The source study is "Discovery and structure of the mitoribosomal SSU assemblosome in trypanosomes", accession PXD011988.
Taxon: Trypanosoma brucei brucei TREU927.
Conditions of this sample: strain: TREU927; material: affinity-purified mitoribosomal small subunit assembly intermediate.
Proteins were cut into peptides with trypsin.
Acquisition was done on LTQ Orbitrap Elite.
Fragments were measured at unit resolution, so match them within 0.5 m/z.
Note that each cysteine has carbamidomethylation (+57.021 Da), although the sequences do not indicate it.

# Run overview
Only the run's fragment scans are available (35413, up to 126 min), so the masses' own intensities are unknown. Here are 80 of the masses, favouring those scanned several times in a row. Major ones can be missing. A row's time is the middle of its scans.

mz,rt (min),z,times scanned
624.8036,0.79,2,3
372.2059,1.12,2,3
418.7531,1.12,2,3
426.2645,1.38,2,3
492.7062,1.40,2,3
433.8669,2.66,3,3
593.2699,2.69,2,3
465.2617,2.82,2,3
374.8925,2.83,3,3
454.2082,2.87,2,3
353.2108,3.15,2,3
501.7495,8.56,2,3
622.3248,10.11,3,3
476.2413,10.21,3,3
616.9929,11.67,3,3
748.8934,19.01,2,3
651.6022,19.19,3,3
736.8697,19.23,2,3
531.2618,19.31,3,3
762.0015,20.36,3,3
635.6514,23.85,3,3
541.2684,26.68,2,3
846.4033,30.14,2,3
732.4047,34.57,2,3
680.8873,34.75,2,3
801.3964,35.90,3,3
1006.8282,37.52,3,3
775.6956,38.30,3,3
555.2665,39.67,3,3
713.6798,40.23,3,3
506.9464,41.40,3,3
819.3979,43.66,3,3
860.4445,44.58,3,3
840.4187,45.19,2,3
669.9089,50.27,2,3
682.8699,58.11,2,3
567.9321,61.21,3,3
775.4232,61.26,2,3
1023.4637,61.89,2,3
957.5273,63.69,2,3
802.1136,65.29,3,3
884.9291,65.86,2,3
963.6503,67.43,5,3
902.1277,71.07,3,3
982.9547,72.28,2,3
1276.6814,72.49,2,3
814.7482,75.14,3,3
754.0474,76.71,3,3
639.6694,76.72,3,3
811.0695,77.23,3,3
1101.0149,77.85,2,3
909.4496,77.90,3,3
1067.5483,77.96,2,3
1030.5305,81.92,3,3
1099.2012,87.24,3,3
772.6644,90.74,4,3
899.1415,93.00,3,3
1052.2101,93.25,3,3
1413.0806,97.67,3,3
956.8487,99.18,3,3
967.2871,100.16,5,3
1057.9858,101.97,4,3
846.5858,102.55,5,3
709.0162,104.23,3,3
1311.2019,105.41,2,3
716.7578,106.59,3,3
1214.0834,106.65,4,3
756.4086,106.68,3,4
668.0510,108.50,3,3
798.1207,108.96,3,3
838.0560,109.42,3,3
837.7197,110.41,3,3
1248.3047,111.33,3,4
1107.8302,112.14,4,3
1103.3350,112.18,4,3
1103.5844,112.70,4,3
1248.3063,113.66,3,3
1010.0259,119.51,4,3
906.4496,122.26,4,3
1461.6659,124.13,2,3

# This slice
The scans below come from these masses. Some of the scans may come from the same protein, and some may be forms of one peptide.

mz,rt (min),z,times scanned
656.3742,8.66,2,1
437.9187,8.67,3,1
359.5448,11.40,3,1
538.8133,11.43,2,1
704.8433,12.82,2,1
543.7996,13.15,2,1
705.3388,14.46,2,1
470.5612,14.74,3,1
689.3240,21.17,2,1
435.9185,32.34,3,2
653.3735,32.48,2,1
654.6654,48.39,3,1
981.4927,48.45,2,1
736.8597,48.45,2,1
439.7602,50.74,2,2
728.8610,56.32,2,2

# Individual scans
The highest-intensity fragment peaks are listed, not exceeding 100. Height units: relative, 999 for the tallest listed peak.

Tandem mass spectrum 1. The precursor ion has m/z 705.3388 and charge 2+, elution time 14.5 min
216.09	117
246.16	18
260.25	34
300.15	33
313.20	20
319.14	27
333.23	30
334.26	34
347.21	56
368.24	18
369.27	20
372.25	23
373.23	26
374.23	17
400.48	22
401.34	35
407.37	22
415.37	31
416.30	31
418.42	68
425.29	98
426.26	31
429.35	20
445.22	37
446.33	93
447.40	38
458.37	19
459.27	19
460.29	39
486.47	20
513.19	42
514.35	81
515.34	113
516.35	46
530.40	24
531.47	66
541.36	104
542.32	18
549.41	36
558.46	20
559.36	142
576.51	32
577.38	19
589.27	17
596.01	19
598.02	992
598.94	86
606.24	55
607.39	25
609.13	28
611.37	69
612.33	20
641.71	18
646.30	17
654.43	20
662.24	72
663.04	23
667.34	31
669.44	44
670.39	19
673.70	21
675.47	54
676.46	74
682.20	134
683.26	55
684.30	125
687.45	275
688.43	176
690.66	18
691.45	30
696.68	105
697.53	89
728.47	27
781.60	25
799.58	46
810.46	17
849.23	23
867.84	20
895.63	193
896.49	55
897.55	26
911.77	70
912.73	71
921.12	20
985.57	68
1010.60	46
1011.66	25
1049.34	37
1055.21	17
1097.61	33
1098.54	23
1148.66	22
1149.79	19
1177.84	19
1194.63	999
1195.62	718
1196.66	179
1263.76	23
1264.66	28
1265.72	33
Best candidate: SKPSDNVAWYDK 0.99
Protein: Uncharacterized protein (Tb11.01.2170, Q383N9)
Marked peaks: b2 (216.09) | b3 (313.20) | a4 (372.25) | y3-H2O (407.37) | y3 (425.29) | y3 M+1 (426.26) | b5 (515.34) | b5 M+1 (516.35) | y10^2+ (598.02) | precursor-H2O^2+ (696.68) | b7 (728.47) | b8 (799.58) | y7 (895.63) | y7 M+1 (896.49) | b9 (985.57) | y8 (1010.60) | y8 M+1 (1011.66) | y9 (1097.61) | y9 M+1 (1098.54) | b10 (1148.66) | b10 M+1 (1149.79) | y10 (1194.63) | y10 M+1 (1195.62) | b11 (1263.76)

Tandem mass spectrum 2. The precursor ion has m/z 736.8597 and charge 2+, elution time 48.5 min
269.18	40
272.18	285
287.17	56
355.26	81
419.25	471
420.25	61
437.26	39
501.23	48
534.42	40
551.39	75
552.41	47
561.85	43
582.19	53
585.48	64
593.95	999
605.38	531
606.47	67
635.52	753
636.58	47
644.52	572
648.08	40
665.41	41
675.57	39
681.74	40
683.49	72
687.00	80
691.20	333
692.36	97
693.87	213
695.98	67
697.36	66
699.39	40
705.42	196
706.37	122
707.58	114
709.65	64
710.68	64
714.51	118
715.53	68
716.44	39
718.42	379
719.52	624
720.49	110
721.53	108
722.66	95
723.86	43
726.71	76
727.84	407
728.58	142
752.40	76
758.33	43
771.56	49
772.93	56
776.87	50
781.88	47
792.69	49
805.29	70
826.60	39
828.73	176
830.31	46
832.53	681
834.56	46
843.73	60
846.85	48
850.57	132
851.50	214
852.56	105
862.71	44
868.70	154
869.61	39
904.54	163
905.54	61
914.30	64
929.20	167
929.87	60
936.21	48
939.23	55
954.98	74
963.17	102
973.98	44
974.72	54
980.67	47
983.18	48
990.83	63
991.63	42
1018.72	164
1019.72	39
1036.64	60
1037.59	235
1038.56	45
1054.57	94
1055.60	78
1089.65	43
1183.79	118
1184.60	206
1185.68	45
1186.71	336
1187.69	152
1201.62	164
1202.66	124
Best candidate: ANTPANWLWM[Oxidation]PR 0.99
Protein: Uncharacterized protein (Tb11.01.2170, Q383N9)
Marked peaks: b3-H2O (269.18) | y2 (272.18) | b3 (287.17) | y3 (419.25) | y3 M+1 (420.25) | b5-H2O (437.26) | b6-H2O (551.39) | y9^2+ (593.95) | y4 (605.38) | y4 M+1 (606.47) | y10-H2O^2+ (635.52) | y10^2+ (644.52) | y5 (718.42) | precursor-H2O^2+ (727.84) | b8-H2O (850.57) | b8-NH3 (851.50) | b8-NH3 M+1 (852.56) | y6 (904.54) | y6 M+1 (905.54) | y7 (1018.72) | y7 M+1 (1019.72) | b9-H2O (1036.64) | b9-NH3 (1037.59) | b9-NH3 M+1 (1038.56) | b9 (1054.57) | b9 M+1 (1055.60) | y8 (1089.65) | b10-NH3 (1184.60) | b10-NH3 M+1 (1185.68) | y9 (1186.71) | y9 M+1 (1187.69) | b10 (1201.62) | b10 M+1 (1202.66)

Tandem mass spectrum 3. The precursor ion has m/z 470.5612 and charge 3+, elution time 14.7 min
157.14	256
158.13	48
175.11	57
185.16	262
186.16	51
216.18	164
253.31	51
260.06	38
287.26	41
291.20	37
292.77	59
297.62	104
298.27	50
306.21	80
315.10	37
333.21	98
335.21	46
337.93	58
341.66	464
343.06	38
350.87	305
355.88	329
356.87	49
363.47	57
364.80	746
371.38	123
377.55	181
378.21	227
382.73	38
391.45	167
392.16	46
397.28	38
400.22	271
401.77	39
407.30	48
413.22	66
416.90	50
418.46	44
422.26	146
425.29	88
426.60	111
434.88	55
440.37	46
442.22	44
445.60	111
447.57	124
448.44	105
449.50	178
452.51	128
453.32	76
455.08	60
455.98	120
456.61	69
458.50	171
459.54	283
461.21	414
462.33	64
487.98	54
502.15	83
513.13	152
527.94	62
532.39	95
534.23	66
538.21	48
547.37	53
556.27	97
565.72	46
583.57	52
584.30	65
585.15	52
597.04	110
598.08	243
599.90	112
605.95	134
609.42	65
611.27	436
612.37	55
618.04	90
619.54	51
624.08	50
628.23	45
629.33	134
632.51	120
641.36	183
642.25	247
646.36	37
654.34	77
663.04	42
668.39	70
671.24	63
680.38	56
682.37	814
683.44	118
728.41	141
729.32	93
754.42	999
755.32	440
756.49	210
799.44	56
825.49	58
Same neutral mass as scan 1, at another charge and at about the same time. The peaks in common include scan 1's b2, b7, b8, y3 and y10^2+.
Best candidate: SKPSDNVAWYDK 0.99
Protein: Uncharacterized protein (Tb11.01.2170, Q383N9)
Marked peaks: b3^2+ (157.14) | b2 (216.18) | y4^2+ or b6-H2O^2+ (306.21) | y5^2+ (341.66) | b7-H2O^2+ (355.88) | b7^2+ (364.80) | y6^2+ or b8-H2O^2+ (391.45) | b4 or b8^2+ (400.22) | y3 (425.29) | y10^2+ (598.08) | y4 (611.27) | y4 M+1 (612.37) | b6 (629.33) | b11^2+ (632.51) | y5 (682.37) | y5 M+1 (683.44) | b7 (728.41) | b8 (799.44)

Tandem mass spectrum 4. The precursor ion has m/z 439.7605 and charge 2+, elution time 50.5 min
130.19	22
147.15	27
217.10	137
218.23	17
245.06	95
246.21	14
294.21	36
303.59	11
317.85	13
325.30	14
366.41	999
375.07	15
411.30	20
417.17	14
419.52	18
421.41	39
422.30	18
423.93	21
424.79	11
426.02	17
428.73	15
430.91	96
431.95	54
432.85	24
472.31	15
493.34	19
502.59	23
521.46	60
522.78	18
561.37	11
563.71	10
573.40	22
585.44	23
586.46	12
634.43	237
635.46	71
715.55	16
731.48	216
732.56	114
Best candidate: FPLNLFK 0.99
Protein: Uncharacterized protein (Tb11.01.2170, Q383N9)
Marked peaks: y1-NH3 (130.19) | y1 (147.15) | a2 (217.10) | b2 (245.06) | y2 (294.21) | y6^2+ (366.41) | precursor-H2O^2+ (430.91) | y4 (521.46) | b5 (585.44) | b5 M+1 (586.46) | y5 (634.43) | y5 M+1 (635.46) | y6 (731.48) | y6 M+1 (732.56)

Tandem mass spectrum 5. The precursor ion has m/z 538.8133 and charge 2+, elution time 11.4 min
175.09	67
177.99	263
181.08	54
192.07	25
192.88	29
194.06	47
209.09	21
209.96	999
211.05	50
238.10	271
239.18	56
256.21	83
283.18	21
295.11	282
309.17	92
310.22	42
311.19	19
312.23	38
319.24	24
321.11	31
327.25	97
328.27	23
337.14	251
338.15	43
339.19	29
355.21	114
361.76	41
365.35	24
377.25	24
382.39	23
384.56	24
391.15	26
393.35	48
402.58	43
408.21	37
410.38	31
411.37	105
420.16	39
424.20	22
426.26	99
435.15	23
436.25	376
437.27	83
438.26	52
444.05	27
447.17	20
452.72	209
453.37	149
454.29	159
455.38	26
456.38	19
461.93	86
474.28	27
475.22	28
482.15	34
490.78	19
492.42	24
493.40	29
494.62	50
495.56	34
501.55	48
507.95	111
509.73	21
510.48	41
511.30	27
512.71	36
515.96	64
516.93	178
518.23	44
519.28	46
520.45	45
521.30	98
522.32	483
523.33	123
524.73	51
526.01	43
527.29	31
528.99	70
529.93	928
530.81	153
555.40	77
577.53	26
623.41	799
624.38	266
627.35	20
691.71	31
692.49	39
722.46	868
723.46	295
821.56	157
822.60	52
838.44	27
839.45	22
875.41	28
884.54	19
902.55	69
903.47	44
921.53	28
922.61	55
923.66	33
Best candidate: GPTVVTPLHR 0.99
Protein: Uncharacterized protein (Tb11.01.2170, Q383N9)
Marked peaks: y1 (175.09) | b3-H2O (238.10) | b3 (256.21) | y2-NH3 (295.11) | y2 (312.23) | a4 (327.25) | b4-H2O (337.14) | b4 (355.21) | y3-NH3 (408.21) | y7^2+ (411.37) | a5 (426.26) | b5-H2O (436.25) | b5-H2O M+1 (437.27) | b5 (454.29) | b5 M+1 (455.38) | y8^2+ (461.93) | y4 (522.32) | y4 M+1 (523.33) | precursor-H2O^2+ (529.93) | b6 (555.40) | y5 (623.41) | y5 M+1 (624.38) | y6 (722.46) | y6 M+1 (723.46) | y7 (821.56) | y7 M+1 (822.60) | b9-H2O (884.54) | b9 (902.55) | b9 M+1 (903.47) | y8 (922.61) | y8 M+1 (923.66)

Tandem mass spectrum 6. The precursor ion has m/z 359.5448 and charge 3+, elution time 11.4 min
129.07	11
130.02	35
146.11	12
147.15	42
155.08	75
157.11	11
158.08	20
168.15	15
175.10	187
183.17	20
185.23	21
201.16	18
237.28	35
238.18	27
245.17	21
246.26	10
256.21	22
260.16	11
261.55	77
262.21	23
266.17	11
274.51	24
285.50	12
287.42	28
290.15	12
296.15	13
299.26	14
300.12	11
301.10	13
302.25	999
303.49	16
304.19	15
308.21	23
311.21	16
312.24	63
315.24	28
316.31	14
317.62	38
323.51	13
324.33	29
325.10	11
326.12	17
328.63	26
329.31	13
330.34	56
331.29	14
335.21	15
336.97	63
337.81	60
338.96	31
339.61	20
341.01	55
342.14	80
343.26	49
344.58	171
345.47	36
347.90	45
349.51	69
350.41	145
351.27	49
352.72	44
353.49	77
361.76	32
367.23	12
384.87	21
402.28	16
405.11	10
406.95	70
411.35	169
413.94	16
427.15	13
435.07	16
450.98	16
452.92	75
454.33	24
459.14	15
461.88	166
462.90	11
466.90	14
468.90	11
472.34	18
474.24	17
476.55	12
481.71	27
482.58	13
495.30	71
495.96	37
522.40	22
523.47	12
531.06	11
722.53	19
The same neutral mass as scan 5, in a different charge state and at about the same time. Shared peaks include scan 5's b3, b5, y1, y4, y7^2+ and y8^2+.
Best candidate: GPTVVTPLHR 0.99
Protein: Uncharacterized protein (Tb11.01.2170, Q383N9)
Marked peaks: b2 (155.08) | y1 (175.10) | b3 (256.21) | y8-H2O^3+ (302.25) | y6^2+ (361.76) | y7^2+ (411.35) | b5 (454.33) | y8^2+ (461.88) | y4 (522.40)

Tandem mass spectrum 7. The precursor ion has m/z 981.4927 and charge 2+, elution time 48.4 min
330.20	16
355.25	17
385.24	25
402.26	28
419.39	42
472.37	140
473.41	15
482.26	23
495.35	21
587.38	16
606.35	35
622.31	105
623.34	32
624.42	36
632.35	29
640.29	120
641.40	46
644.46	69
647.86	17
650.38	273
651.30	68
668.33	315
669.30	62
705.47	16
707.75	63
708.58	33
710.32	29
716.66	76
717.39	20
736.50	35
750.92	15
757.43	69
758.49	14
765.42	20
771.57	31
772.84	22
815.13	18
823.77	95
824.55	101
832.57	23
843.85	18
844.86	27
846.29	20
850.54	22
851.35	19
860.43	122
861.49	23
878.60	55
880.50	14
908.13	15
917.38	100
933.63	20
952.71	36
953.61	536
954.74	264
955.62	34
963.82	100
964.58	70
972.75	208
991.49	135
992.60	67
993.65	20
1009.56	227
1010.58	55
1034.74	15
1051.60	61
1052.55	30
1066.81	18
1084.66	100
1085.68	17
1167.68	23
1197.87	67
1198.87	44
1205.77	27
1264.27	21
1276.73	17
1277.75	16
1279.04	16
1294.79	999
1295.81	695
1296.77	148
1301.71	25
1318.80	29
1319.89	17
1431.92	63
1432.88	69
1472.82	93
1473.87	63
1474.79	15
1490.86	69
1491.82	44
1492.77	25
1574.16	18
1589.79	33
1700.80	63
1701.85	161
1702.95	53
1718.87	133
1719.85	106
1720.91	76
Best candidate: EWSQHPLMPVLGDVEPK 0.99
Protein: Uncharacterized protein (Tb11.01.2170, Q383N9)
Marked peaks: b3-H2O (385.24) | y4 (472.37) | y4 M+1 (473.41) | y5 (587.38) | a5 (640.29) | y6 (644.46) | b5-H2O (650.38) | b5 (668.33) | b5 M+1 (669.30) | y7 (757.43) | y7 M+1 (758.49) | b6 (765.42) | a7 (850.54) | b7-H2O (860.43) | b7 (878.60) | y16^2+ (917.38) | y9 (953.61) | y9 M+1 (954.74) | precursor-H2O^2+ (972.75) | b8-H2O (991.49) | b8 (1009.56) | b8 M+1 (1010.58) | y10 (1084.66) | y10 M+1 (1085.68) | y11 (1197.87) | y11 M+1 (1198.87) | b10 (1205.77) | y12-H2O (1276.73) | y12 (1294.79) | y12 M+1 (1295.81) | b11-NH3 (1301.71) | b11 (1318.80) | b11 M+1 (1319.89) | y13 (1431.92) | y13 M+1 (1432.88) | b13-H2O (1472.82) | b13 (1490.86) | b13 M+1 (1491.82) | b14 (1589.79) | b15-H2O (1700.80) | b15-NH3 (1701.85) | b15-NH3 M+1 (1702.95) | b15 (1718.87) | b15 M+1 (1719.85)

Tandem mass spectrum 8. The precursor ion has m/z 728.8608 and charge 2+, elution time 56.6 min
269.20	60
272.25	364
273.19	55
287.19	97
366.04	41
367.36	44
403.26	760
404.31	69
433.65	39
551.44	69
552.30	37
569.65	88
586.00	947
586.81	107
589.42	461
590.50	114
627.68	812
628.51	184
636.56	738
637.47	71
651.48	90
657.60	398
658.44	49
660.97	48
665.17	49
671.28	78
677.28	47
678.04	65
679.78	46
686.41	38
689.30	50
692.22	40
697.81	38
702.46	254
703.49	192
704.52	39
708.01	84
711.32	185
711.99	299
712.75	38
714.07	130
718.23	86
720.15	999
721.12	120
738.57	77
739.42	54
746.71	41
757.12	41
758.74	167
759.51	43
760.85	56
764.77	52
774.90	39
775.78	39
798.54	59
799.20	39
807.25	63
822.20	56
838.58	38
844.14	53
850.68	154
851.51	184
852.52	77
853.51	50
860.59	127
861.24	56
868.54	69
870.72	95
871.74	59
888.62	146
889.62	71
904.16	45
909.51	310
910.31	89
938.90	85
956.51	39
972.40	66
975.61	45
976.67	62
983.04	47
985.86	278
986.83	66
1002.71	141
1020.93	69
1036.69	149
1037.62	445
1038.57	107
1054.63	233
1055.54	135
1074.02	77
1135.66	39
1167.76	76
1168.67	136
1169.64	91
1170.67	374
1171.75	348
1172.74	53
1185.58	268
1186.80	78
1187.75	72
Against scan 2, the neutral mass is about 16.00 Da lighter. Shared peaks include scan 2's b3, b9 and y2. Moved by the same mass: scan 2's b10 to 1185.58, y3 to 403.26, y4 to 589.42, y5 to 702.46, y6 to 888.62.
Best candidate: ANTPANWLWMPR 0.99
Protein: Uncharacterized protein (Tb11.01.2170, Q383N9)
Marked peaks: b3-H2O (269.20) | y2 (272.25) | b3 (287.19) | y3 (403.26) | y3 M+1 (404.31) | y9^2+ (586.00) | y4 (589.42) | y4 M+1 (590.50) | y10^2+ (636.56) | y5 (702.46) | precursor-H2O^2+ (720.15) | b8-NH3 (851.51) | b8-NH3 M+1 (852.52) | b8 (868.54) | y6 (888.62) | y6 M+1 (889.62) | y7 (1002.71) | b9 (1054.63) | b9 M+1 (1055.54) | b10-NH3 (1168.67) | b10-NH3 M+1 (1169.64) | y9 (1170.67) | y9 M+1 (1171.75) | b10 (1185.58)

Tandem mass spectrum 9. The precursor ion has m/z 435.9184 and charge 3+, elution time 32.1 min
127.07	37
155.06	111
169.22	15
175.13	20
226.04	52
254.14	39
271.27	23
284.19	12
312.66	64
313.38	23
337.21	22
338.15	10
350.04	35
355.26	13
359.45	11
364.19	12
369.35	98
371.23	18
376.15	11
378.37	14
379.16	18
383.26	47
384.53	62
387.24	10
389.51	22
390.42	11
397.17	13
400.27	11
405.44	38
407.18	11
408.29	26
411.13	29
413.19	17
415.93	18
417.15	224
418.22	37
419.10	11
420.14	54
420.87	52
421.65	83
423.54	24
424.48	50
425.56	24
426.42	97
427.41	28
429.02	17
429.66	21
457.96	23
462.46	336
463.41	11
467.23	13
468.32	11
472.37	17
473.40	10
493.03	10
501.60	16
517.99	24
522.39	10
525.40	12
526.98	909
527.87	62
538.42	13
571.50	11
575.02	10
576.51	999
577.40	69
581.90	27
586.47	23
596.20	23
Best candidate: GPVEWLPRPVR 0.99
Protein: Uncharacterized protein (Tb11.01.2170, Q383N9)
Marked peaks: a2 (127.07) | b2 (155.06) | b3 (254.14) | y5^2+ (312.66) | y6^2+ (369.35) | b4 (383.26) | y10^3+ (417.15) | y7^2+ (462.46) | y8^2+ (526.98) | y9^2+ (576.51)

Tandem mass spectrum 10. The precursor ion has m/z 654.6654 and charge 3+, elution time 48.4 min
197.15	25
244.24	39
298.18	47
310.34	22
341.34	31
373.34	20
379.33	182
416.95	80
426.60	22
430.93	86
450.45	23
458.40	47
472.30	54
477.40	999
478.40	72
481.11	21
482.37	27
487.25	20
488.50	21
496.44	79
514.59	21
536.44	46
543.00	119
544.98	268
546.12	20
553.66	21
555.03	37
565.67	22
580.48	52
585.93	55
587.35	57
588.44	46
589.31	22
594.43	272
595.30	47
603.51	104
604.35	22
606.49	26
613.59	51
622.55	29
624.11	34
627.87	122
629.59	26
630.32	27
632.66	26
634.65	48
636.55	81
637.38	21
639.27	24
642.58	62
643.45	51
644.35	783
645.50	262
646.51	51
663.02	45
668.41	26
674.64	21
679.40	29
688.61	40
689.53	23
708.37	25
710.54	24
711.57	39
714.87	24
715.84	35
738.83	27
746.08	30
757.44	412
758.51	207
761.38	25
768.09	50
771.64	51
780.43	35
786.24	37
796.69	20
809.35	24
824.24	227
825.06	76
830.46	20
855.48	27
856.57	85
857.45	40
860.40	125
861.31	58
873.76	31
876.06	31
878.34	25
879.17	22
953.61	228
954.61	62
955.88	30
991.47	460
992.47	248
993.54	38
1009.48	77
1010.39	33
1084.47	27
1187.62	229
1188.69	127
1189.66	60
Same neutral mass as scan 7, at another charge and at about the same time. Shared peaks include scan 7's b7, b8, y4, y5, y6, y7 and y9.
Best candidate: EWSQHPLMPVLGDVEPK 0.99
Protein: Uncharacterized protein (Tb11.01.2170, Q383N9)
Marked peaks: y2 (244.24) | b2-H2O (298.18) | y3 (373.34) | y7^2+ (379.33) | y4 (472.30) | y9^2+ (477.40) | y10^2+ (543.00) | b9-H2O^2+ (544.98) | y5 (587.35) | b10-H2O^2+ (594.43) | b10^2+ (603.51) | y6 (644.35) | y6 M+1 (645.50) | y7 (757.44) | y7 M+1 (758.51) | y14^2+ (780.43) | y15^2+ (824.24) | y8 (856.57) | y8 M+1 (857.45) | b7-H2O or b15^2+ (860.40) | b7 (878.34) | y9 (953.61) | y9 M+1 (954.61) | b8-H2O (991.47) | b8-H2O M+1 (992.47) | b8 (1009.48) | b8 M+1 (1010.39) | b10-H2O (1187.62) | b10-H2O M+1 (1188.69)

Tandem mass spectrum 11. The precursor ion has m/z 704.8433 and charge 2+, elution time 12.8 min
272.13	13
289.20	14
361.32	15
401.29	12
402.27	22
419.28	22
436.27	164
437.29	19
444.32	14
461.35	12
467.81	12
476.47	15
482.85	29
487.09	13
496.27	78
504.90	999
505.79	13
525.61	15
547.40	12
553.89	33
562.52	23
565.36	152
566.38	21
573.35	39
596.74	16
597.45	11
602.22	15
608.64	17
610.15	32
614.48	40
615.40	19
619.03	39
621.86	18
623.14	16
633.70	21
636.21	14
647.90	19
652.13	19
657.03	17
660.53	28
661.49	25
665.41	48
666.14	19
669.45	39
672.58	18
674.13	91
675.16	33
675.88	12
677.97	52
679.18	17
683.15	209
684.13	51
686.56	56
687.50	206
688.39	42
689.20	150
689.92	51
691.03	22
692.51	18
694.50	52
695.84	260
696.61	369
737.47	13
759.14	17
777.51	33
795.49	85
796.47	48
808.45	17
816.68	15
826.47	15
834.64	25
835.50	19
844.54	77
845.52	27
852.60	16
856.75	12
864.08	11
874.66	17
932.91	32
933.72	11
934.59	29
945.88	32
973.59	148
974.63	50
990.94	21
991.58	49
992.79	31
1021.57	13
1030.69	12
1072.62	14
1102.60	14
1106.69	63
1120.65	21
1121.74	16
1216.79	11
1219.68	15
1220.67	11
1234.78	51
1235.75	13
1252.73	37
Best candidate: ATLDGRTEEFNR 0.99
Protein: Uncharacterized protein (Tb11.01.2170, Q383N9)
Marked peaks: y3-NH3 (419.28) | y3 (436.27) | y3 M+1 (437.29) | y8^2+ (504.90) | y9^2+ (562.52) | y4 (565.36) | y4 M+1 (566.38) | b6 (614.48) | b6 M+1 (615.40) | y10^2+ (619.03) | y11^2+ (669.45) | a7 (687.50) | y5 (694.50) | precursor-H2O^2+ (695.84) | y6-H2O (777.51) | y6 (795.49) | y6 M+1 (796.47) | b8 (844.54) | b8 M+1 (845.52) | y7-NH3 (934.59) | b9 (973.59) | b9 M+1 (974.63) | y8-NH3 (991.58) | y9-NH3 (1106.69) | b10 (1120.65) | b10 M+1 (1121.74) | b11 (1234.78) | b11 M+1 (1235.75)

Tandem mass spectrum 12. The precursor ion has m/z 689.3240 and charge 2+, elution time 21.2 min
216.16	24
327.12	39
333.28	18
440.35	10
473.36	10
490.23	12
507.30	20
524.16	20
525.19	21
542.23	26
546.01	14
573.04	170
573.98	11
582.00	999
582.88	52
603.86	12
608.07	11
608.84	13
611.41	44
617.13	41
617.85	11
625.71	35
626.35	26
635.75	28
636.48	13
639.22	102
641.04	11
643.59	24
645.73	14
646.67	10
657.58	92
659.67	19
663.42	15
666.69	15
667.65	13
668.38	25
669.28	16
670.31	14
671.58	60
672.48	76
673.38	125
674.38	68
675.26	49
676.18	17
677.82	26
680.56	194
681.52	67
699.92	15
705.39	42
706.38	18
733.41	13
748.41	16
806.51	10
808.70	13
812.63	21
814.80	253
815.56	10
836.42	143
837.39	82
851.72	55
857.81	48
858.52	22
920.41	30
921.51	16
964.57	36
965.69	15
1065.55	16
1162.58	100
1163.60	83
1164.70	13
Best candidate: TNPTQYPENWK 0.99
Protein: Uncharacterized protein (Tb11.01.2170, Q383N9)
Marked peaks: b2 (216.16) | b5-NH3 (525.19) | b5 (542.23) | y9-H2O^2+ (573.04) | y9^2+ (582.00) | y10^2+ (639.22) | y5 (673.38) | y5 M+1 (674.38) | precursor-H2O^2+ (680.56) | b6 (705.39) | b6 M+1 (706.38) | y6 (836.42) | y6 M+1 (837.39) | y7 (964.57) | y7 M+1 (965.69) | y9 (1162.58) | y9 M+1 (1163.60)

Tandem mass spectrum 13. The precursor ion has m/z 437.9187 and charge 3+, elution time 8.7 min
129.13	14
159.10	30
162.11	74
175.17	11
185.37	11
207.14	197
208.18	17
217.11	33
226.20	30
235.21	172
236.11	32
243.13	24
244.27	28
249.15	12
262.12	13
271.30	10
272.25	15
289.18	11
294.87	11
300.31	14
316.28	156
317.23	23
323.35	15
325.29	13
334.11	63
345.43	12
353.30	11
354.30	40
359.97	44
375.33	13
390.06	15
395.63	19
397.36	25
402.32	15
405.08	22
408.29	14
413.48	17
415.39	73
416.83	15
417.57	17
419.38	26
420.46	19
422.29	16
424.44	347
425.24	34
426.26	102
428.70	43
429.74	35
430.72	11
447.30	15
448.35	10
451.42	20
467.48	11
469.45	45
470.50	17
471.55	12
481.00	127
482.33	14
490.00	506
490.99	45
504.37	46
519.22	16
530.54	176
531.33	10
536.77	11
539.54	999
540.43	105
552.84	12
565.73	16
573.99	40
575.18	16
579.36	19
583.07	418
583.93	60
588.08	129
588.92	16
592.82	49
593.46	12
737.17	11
Best candidate: FSVLGTTHPKPK 0.99
Protein: Uncharacterized protein (Tb11.01.2170, Q383N9)
Marked peaks: a2 (207.14) | b2-H2O (217.11) | b2 (235.21) | y2 (244.27) | b3-H2O (316.28) | b3 (334.11) | y7^2+ (405.08) | y8-H2O^2+ (424.44) | y4 (469.45) | y4 M+1 (470.50) | y9-H2O^2+ (481.00) | y9^2+ (490.00) | b5 (504.37) | y10-H2O^2+ (530.54) | y10^2+ (539.54) | y11^2+ (583.07)

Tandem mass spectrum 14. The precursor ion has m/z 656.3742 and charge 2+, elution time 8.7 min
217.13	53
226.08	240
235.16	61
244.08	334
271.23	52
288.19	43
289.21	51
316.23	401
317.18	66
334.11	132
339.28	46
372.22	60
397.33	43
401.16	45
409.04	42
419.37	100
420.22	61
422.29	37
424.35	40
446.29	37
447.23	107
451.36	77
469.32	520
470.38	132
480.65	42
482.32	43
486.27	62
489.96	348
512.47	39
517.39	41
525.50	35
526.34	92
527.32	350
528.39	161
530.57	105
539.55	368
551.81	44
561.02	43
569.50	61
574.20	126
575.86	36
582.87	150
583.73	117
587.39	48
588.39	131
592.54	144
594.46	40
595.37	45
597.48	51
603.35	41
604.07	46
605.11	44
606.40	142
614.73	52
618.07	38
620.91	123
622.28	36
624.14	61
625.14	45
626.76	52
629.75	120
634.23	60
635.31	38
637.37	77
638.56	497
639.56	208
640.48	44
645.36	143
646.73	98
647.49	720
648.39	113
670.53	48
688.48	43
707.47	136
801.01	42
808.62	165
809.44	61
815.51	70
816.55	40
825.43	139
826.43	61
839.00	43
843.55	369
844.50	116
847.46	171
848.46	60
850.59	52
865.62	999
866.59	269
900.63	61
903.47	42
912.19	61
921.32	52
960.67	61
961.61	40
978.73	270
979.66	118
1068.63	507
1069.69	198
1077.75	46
Same neutral mass as scan 13, at another charge and at about the same time. The peaks in common include scan 13's b2, b3, y2, y4, y9^2+, y10^2+ and y11^2+.
Best candidate: FSVLGTTHPKPK 0.99
Protein: Uncharacterized protein (Tb11.01.2170, Q383N9)
Marked peaks: b2-H2O (217.13) | b2 (235.16) | y2 (244.08) | b3-H2O (316.23) | b3 (334.11) | y3 (372.22) | a4 (419.37) | b4 (447.23) | y4-H2O (451.36) | y4 (469.32) | y4 M+1 (470.38) | b5-H2O (486.27) | y9^2+ (489.96) | y10^2+ (539.55) | y11^2+ (582.87) | b6-H2O (587.39) | y5-H2O (588.39) | y5 (606.40) | precursor-H2O^2+ (647.49) | b7-H2O (688.48) | y6 (707.47) | y7 (808.62) | y7 M+1 (809.44) | b8-H2O (825.43) | b8-H2O M+1 (826.43) | b8 (843.55) | b8 M+1 (844.50) | y8-H2O (847.46) | y8 (865.62) | y8 M+1 (866.59) | y9-H2O (960.67) | y9 (978.73) | y9 M+1 (979.66) | b10 (1068.63) | b10 M+1 (1069.69) | y10 (1077.75)

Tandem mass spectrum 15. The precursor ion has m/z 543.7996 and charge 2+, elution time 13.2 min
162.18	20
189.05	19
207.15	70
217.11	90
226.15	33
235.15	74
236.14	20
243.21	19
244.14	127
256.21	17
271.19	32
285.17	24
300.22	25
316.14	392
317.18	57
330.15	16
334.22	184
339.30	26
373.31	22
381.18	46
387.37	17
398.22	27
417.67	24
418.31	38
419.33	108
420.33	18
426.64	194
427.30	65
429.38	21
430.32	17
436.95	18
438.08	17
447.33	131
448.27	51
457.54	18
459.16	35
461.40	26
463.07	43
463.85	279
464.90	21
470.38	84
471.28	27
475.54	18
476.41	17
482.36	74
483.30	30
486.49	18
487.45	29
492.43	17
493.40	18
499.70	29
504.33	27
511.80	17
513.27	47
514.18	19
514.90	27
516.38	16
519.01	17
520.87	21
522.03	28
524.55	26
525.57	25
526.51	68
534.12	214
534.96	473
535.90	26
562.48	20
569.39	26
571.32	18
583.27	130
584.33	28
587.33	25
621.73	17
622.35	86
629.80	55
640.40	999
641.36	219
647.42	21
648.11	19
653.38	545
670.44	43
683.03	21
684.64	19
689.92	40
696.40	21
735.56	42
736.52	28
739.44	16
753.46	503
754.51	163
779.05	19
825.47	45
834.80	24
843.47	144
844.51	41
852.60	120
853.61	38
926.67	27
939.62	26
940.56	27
Relative to scan 14, this peptide measures about 225.15 Da lighter. Recurring here: that scan's b2, b3, b4, b8 and y2. Moved by the same mass: that scan's y5 to 381.18 (y3 here), y6 to 482.36 (y4 here), y7 to 583.27 (y5 here), y8 to 640.40 (y6 here), y9 to 753.46 (y7 here).
Best candidate: FSVLGTTHPK 0.99
Protein: Uncharacterized protein (Tb11.01.2170, Q383N9)
Marked peaks: a2 (207.15) | b2-H2O (217.11) | y2-H2O (226.15) | b2 (235.15) | y2 (244.14) | b3-H2O (316.14) | b3 (334.22) | y3 (381.18) | a4 (419.33) | b4-H2O (429.38) | b4 (447.33) | b4 M+1 (448.27) | y9^2+ (470.38) | y4 (482.36) | y4 M+1 (483.30) | b5 (504.33) | precursor-H2O^2+ (534.96) | y5 (583.27) | y5 M+1 (584.33) | b6-H2O (587.33) | y6-H2O (622.35) | y6 (640.40) | y6 M+1 (641.36) | y7 (753.46) | y7 M+1 (754.51) | b8-H2O (825.47) | b8 (843.47) | b8 M+1 (844.51) | y8 (852.60) | y8 M+1 (853.61) | y9 (939.62) | b9 (940.56)

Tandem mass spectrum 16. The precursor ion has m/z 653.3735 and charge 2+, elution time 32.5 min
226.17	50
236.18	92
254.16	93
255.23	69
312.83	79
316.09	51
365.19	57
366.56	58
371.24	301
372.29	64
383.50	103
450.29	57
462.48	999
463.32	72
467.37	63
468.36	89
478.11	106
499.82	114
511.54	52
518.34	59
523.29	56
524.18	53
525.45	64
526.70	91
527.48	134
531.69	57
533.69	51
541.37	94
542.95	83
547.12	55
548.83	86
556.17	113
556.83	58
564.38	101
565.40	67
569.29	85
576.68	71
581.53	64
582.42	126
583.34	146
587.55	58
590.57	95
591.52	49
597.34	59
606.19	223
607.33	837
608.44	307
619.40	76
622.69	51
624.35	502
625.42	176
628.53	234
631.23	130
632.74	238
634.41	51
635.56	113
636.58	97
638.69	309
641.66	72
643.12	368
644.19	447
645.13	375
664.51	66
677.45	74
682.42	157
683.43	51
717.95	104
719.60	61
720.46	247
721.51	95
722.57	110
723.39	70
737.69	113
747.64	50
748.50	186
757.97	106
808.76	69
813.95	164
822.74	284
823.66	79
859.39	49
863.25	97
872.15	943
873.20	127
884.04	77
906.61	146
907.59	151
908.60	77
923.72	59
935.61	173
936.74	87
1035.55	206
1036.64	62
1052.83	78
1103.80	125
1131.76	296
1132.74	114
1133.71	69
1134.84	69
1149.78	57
Best candidate: GPVEWLPRPVR 0.99
Protein: Uncharacterized protein (Tb11.01.2170, Q383N9)
Marked peaks: a3 (226.17) | b3-H2O (236.18) | b3 (254.16) | b4-H2O (365.19) | y3 (371.24) | y3 M+1 (372.29) | y7^2+ (462.48) | y4 (527.48) | b5 (569.29) | y5 (624.35) | y5 M+1 (625.42) | precursor-H2O^2+ (644.19) | b6-H2O (664.51) | b6 (682.42) | b6 M+1 (683.43) | y6-NH3 (720.46) | y6-NH3 M+1 (721.51) | y6 (737.69) | y7-NH3 (906.61) | y7 (923.72) | b8 (935.61) | b8 M+1 (936.74) | y8-NH3 (1035.55) | y8-NH3 M+1 (1036.64) | b10 (1131.76) | b10 M+1 (1132.74)

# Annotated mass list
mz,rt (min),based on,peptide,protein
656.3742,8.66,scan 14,FSVLGTTHPKPK,Uncharacterized protein (Q383N9)
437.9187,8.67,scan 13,FSVLGTTHPKPK,Uncharacterized protein (Q383N9)
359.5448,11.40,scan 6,GPTVVTPLHR,Uncharacterized protein (Q383N9)
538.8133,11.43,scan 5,GPTVVTPLHR,Uncharacterized protein (Q383N9)
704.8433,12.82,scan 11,ATLDGRTEEFNR,Uncharacterized protein (Q383N9)
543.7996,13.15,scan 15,FSVLGTTHPK,Uncharacterized protein (Q383N9)
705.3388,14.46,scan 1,SKPSDNVAWYDK,Uncharacterized protein (Q383N9)
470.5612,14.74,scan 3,SKPSDNVAWYDK,Uncharacterized protein (Q383N9)
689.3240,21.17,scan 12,TNPTQYPENWK,Uncharacterized protein (Q383N9)
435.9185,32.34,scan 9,GPVEWLPRPVR,Uncharacterized protein (Q383N9)
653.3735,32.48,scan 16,GPVEWLPRPVR,Uncharacterized protein (Q383N9)
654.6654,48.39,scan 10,EWSQHPLMPVLGDVEPK,Uncharacterized protein (Q383N9)
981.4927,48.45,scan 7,EWSQHPLMPVLGDVEPK,Uncharacterized protein (Q383N9)
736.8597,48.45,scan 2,ANTPANWLWM[Oxidation]PR,Uncharacterized protein (Q383N9)
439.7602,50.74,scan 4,FPLNLFK,Uncharacterized protein (Q383N9)
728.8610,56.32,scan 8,ANTPANWLWMPR,Uncharacterized protein (Q383N9)

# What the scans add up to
- Scans 1, 2, 3, 4, 5, 6, 7, 8, 9, 10, 11, 12, 13, 14, 15 and 16: 10 peptides of Uncharacterized protein (Tb11.01.2170, Q383N9). These scans cover residues 16-27, 39-61, 77-88, 95-118 and 134-166 of its 179 residues.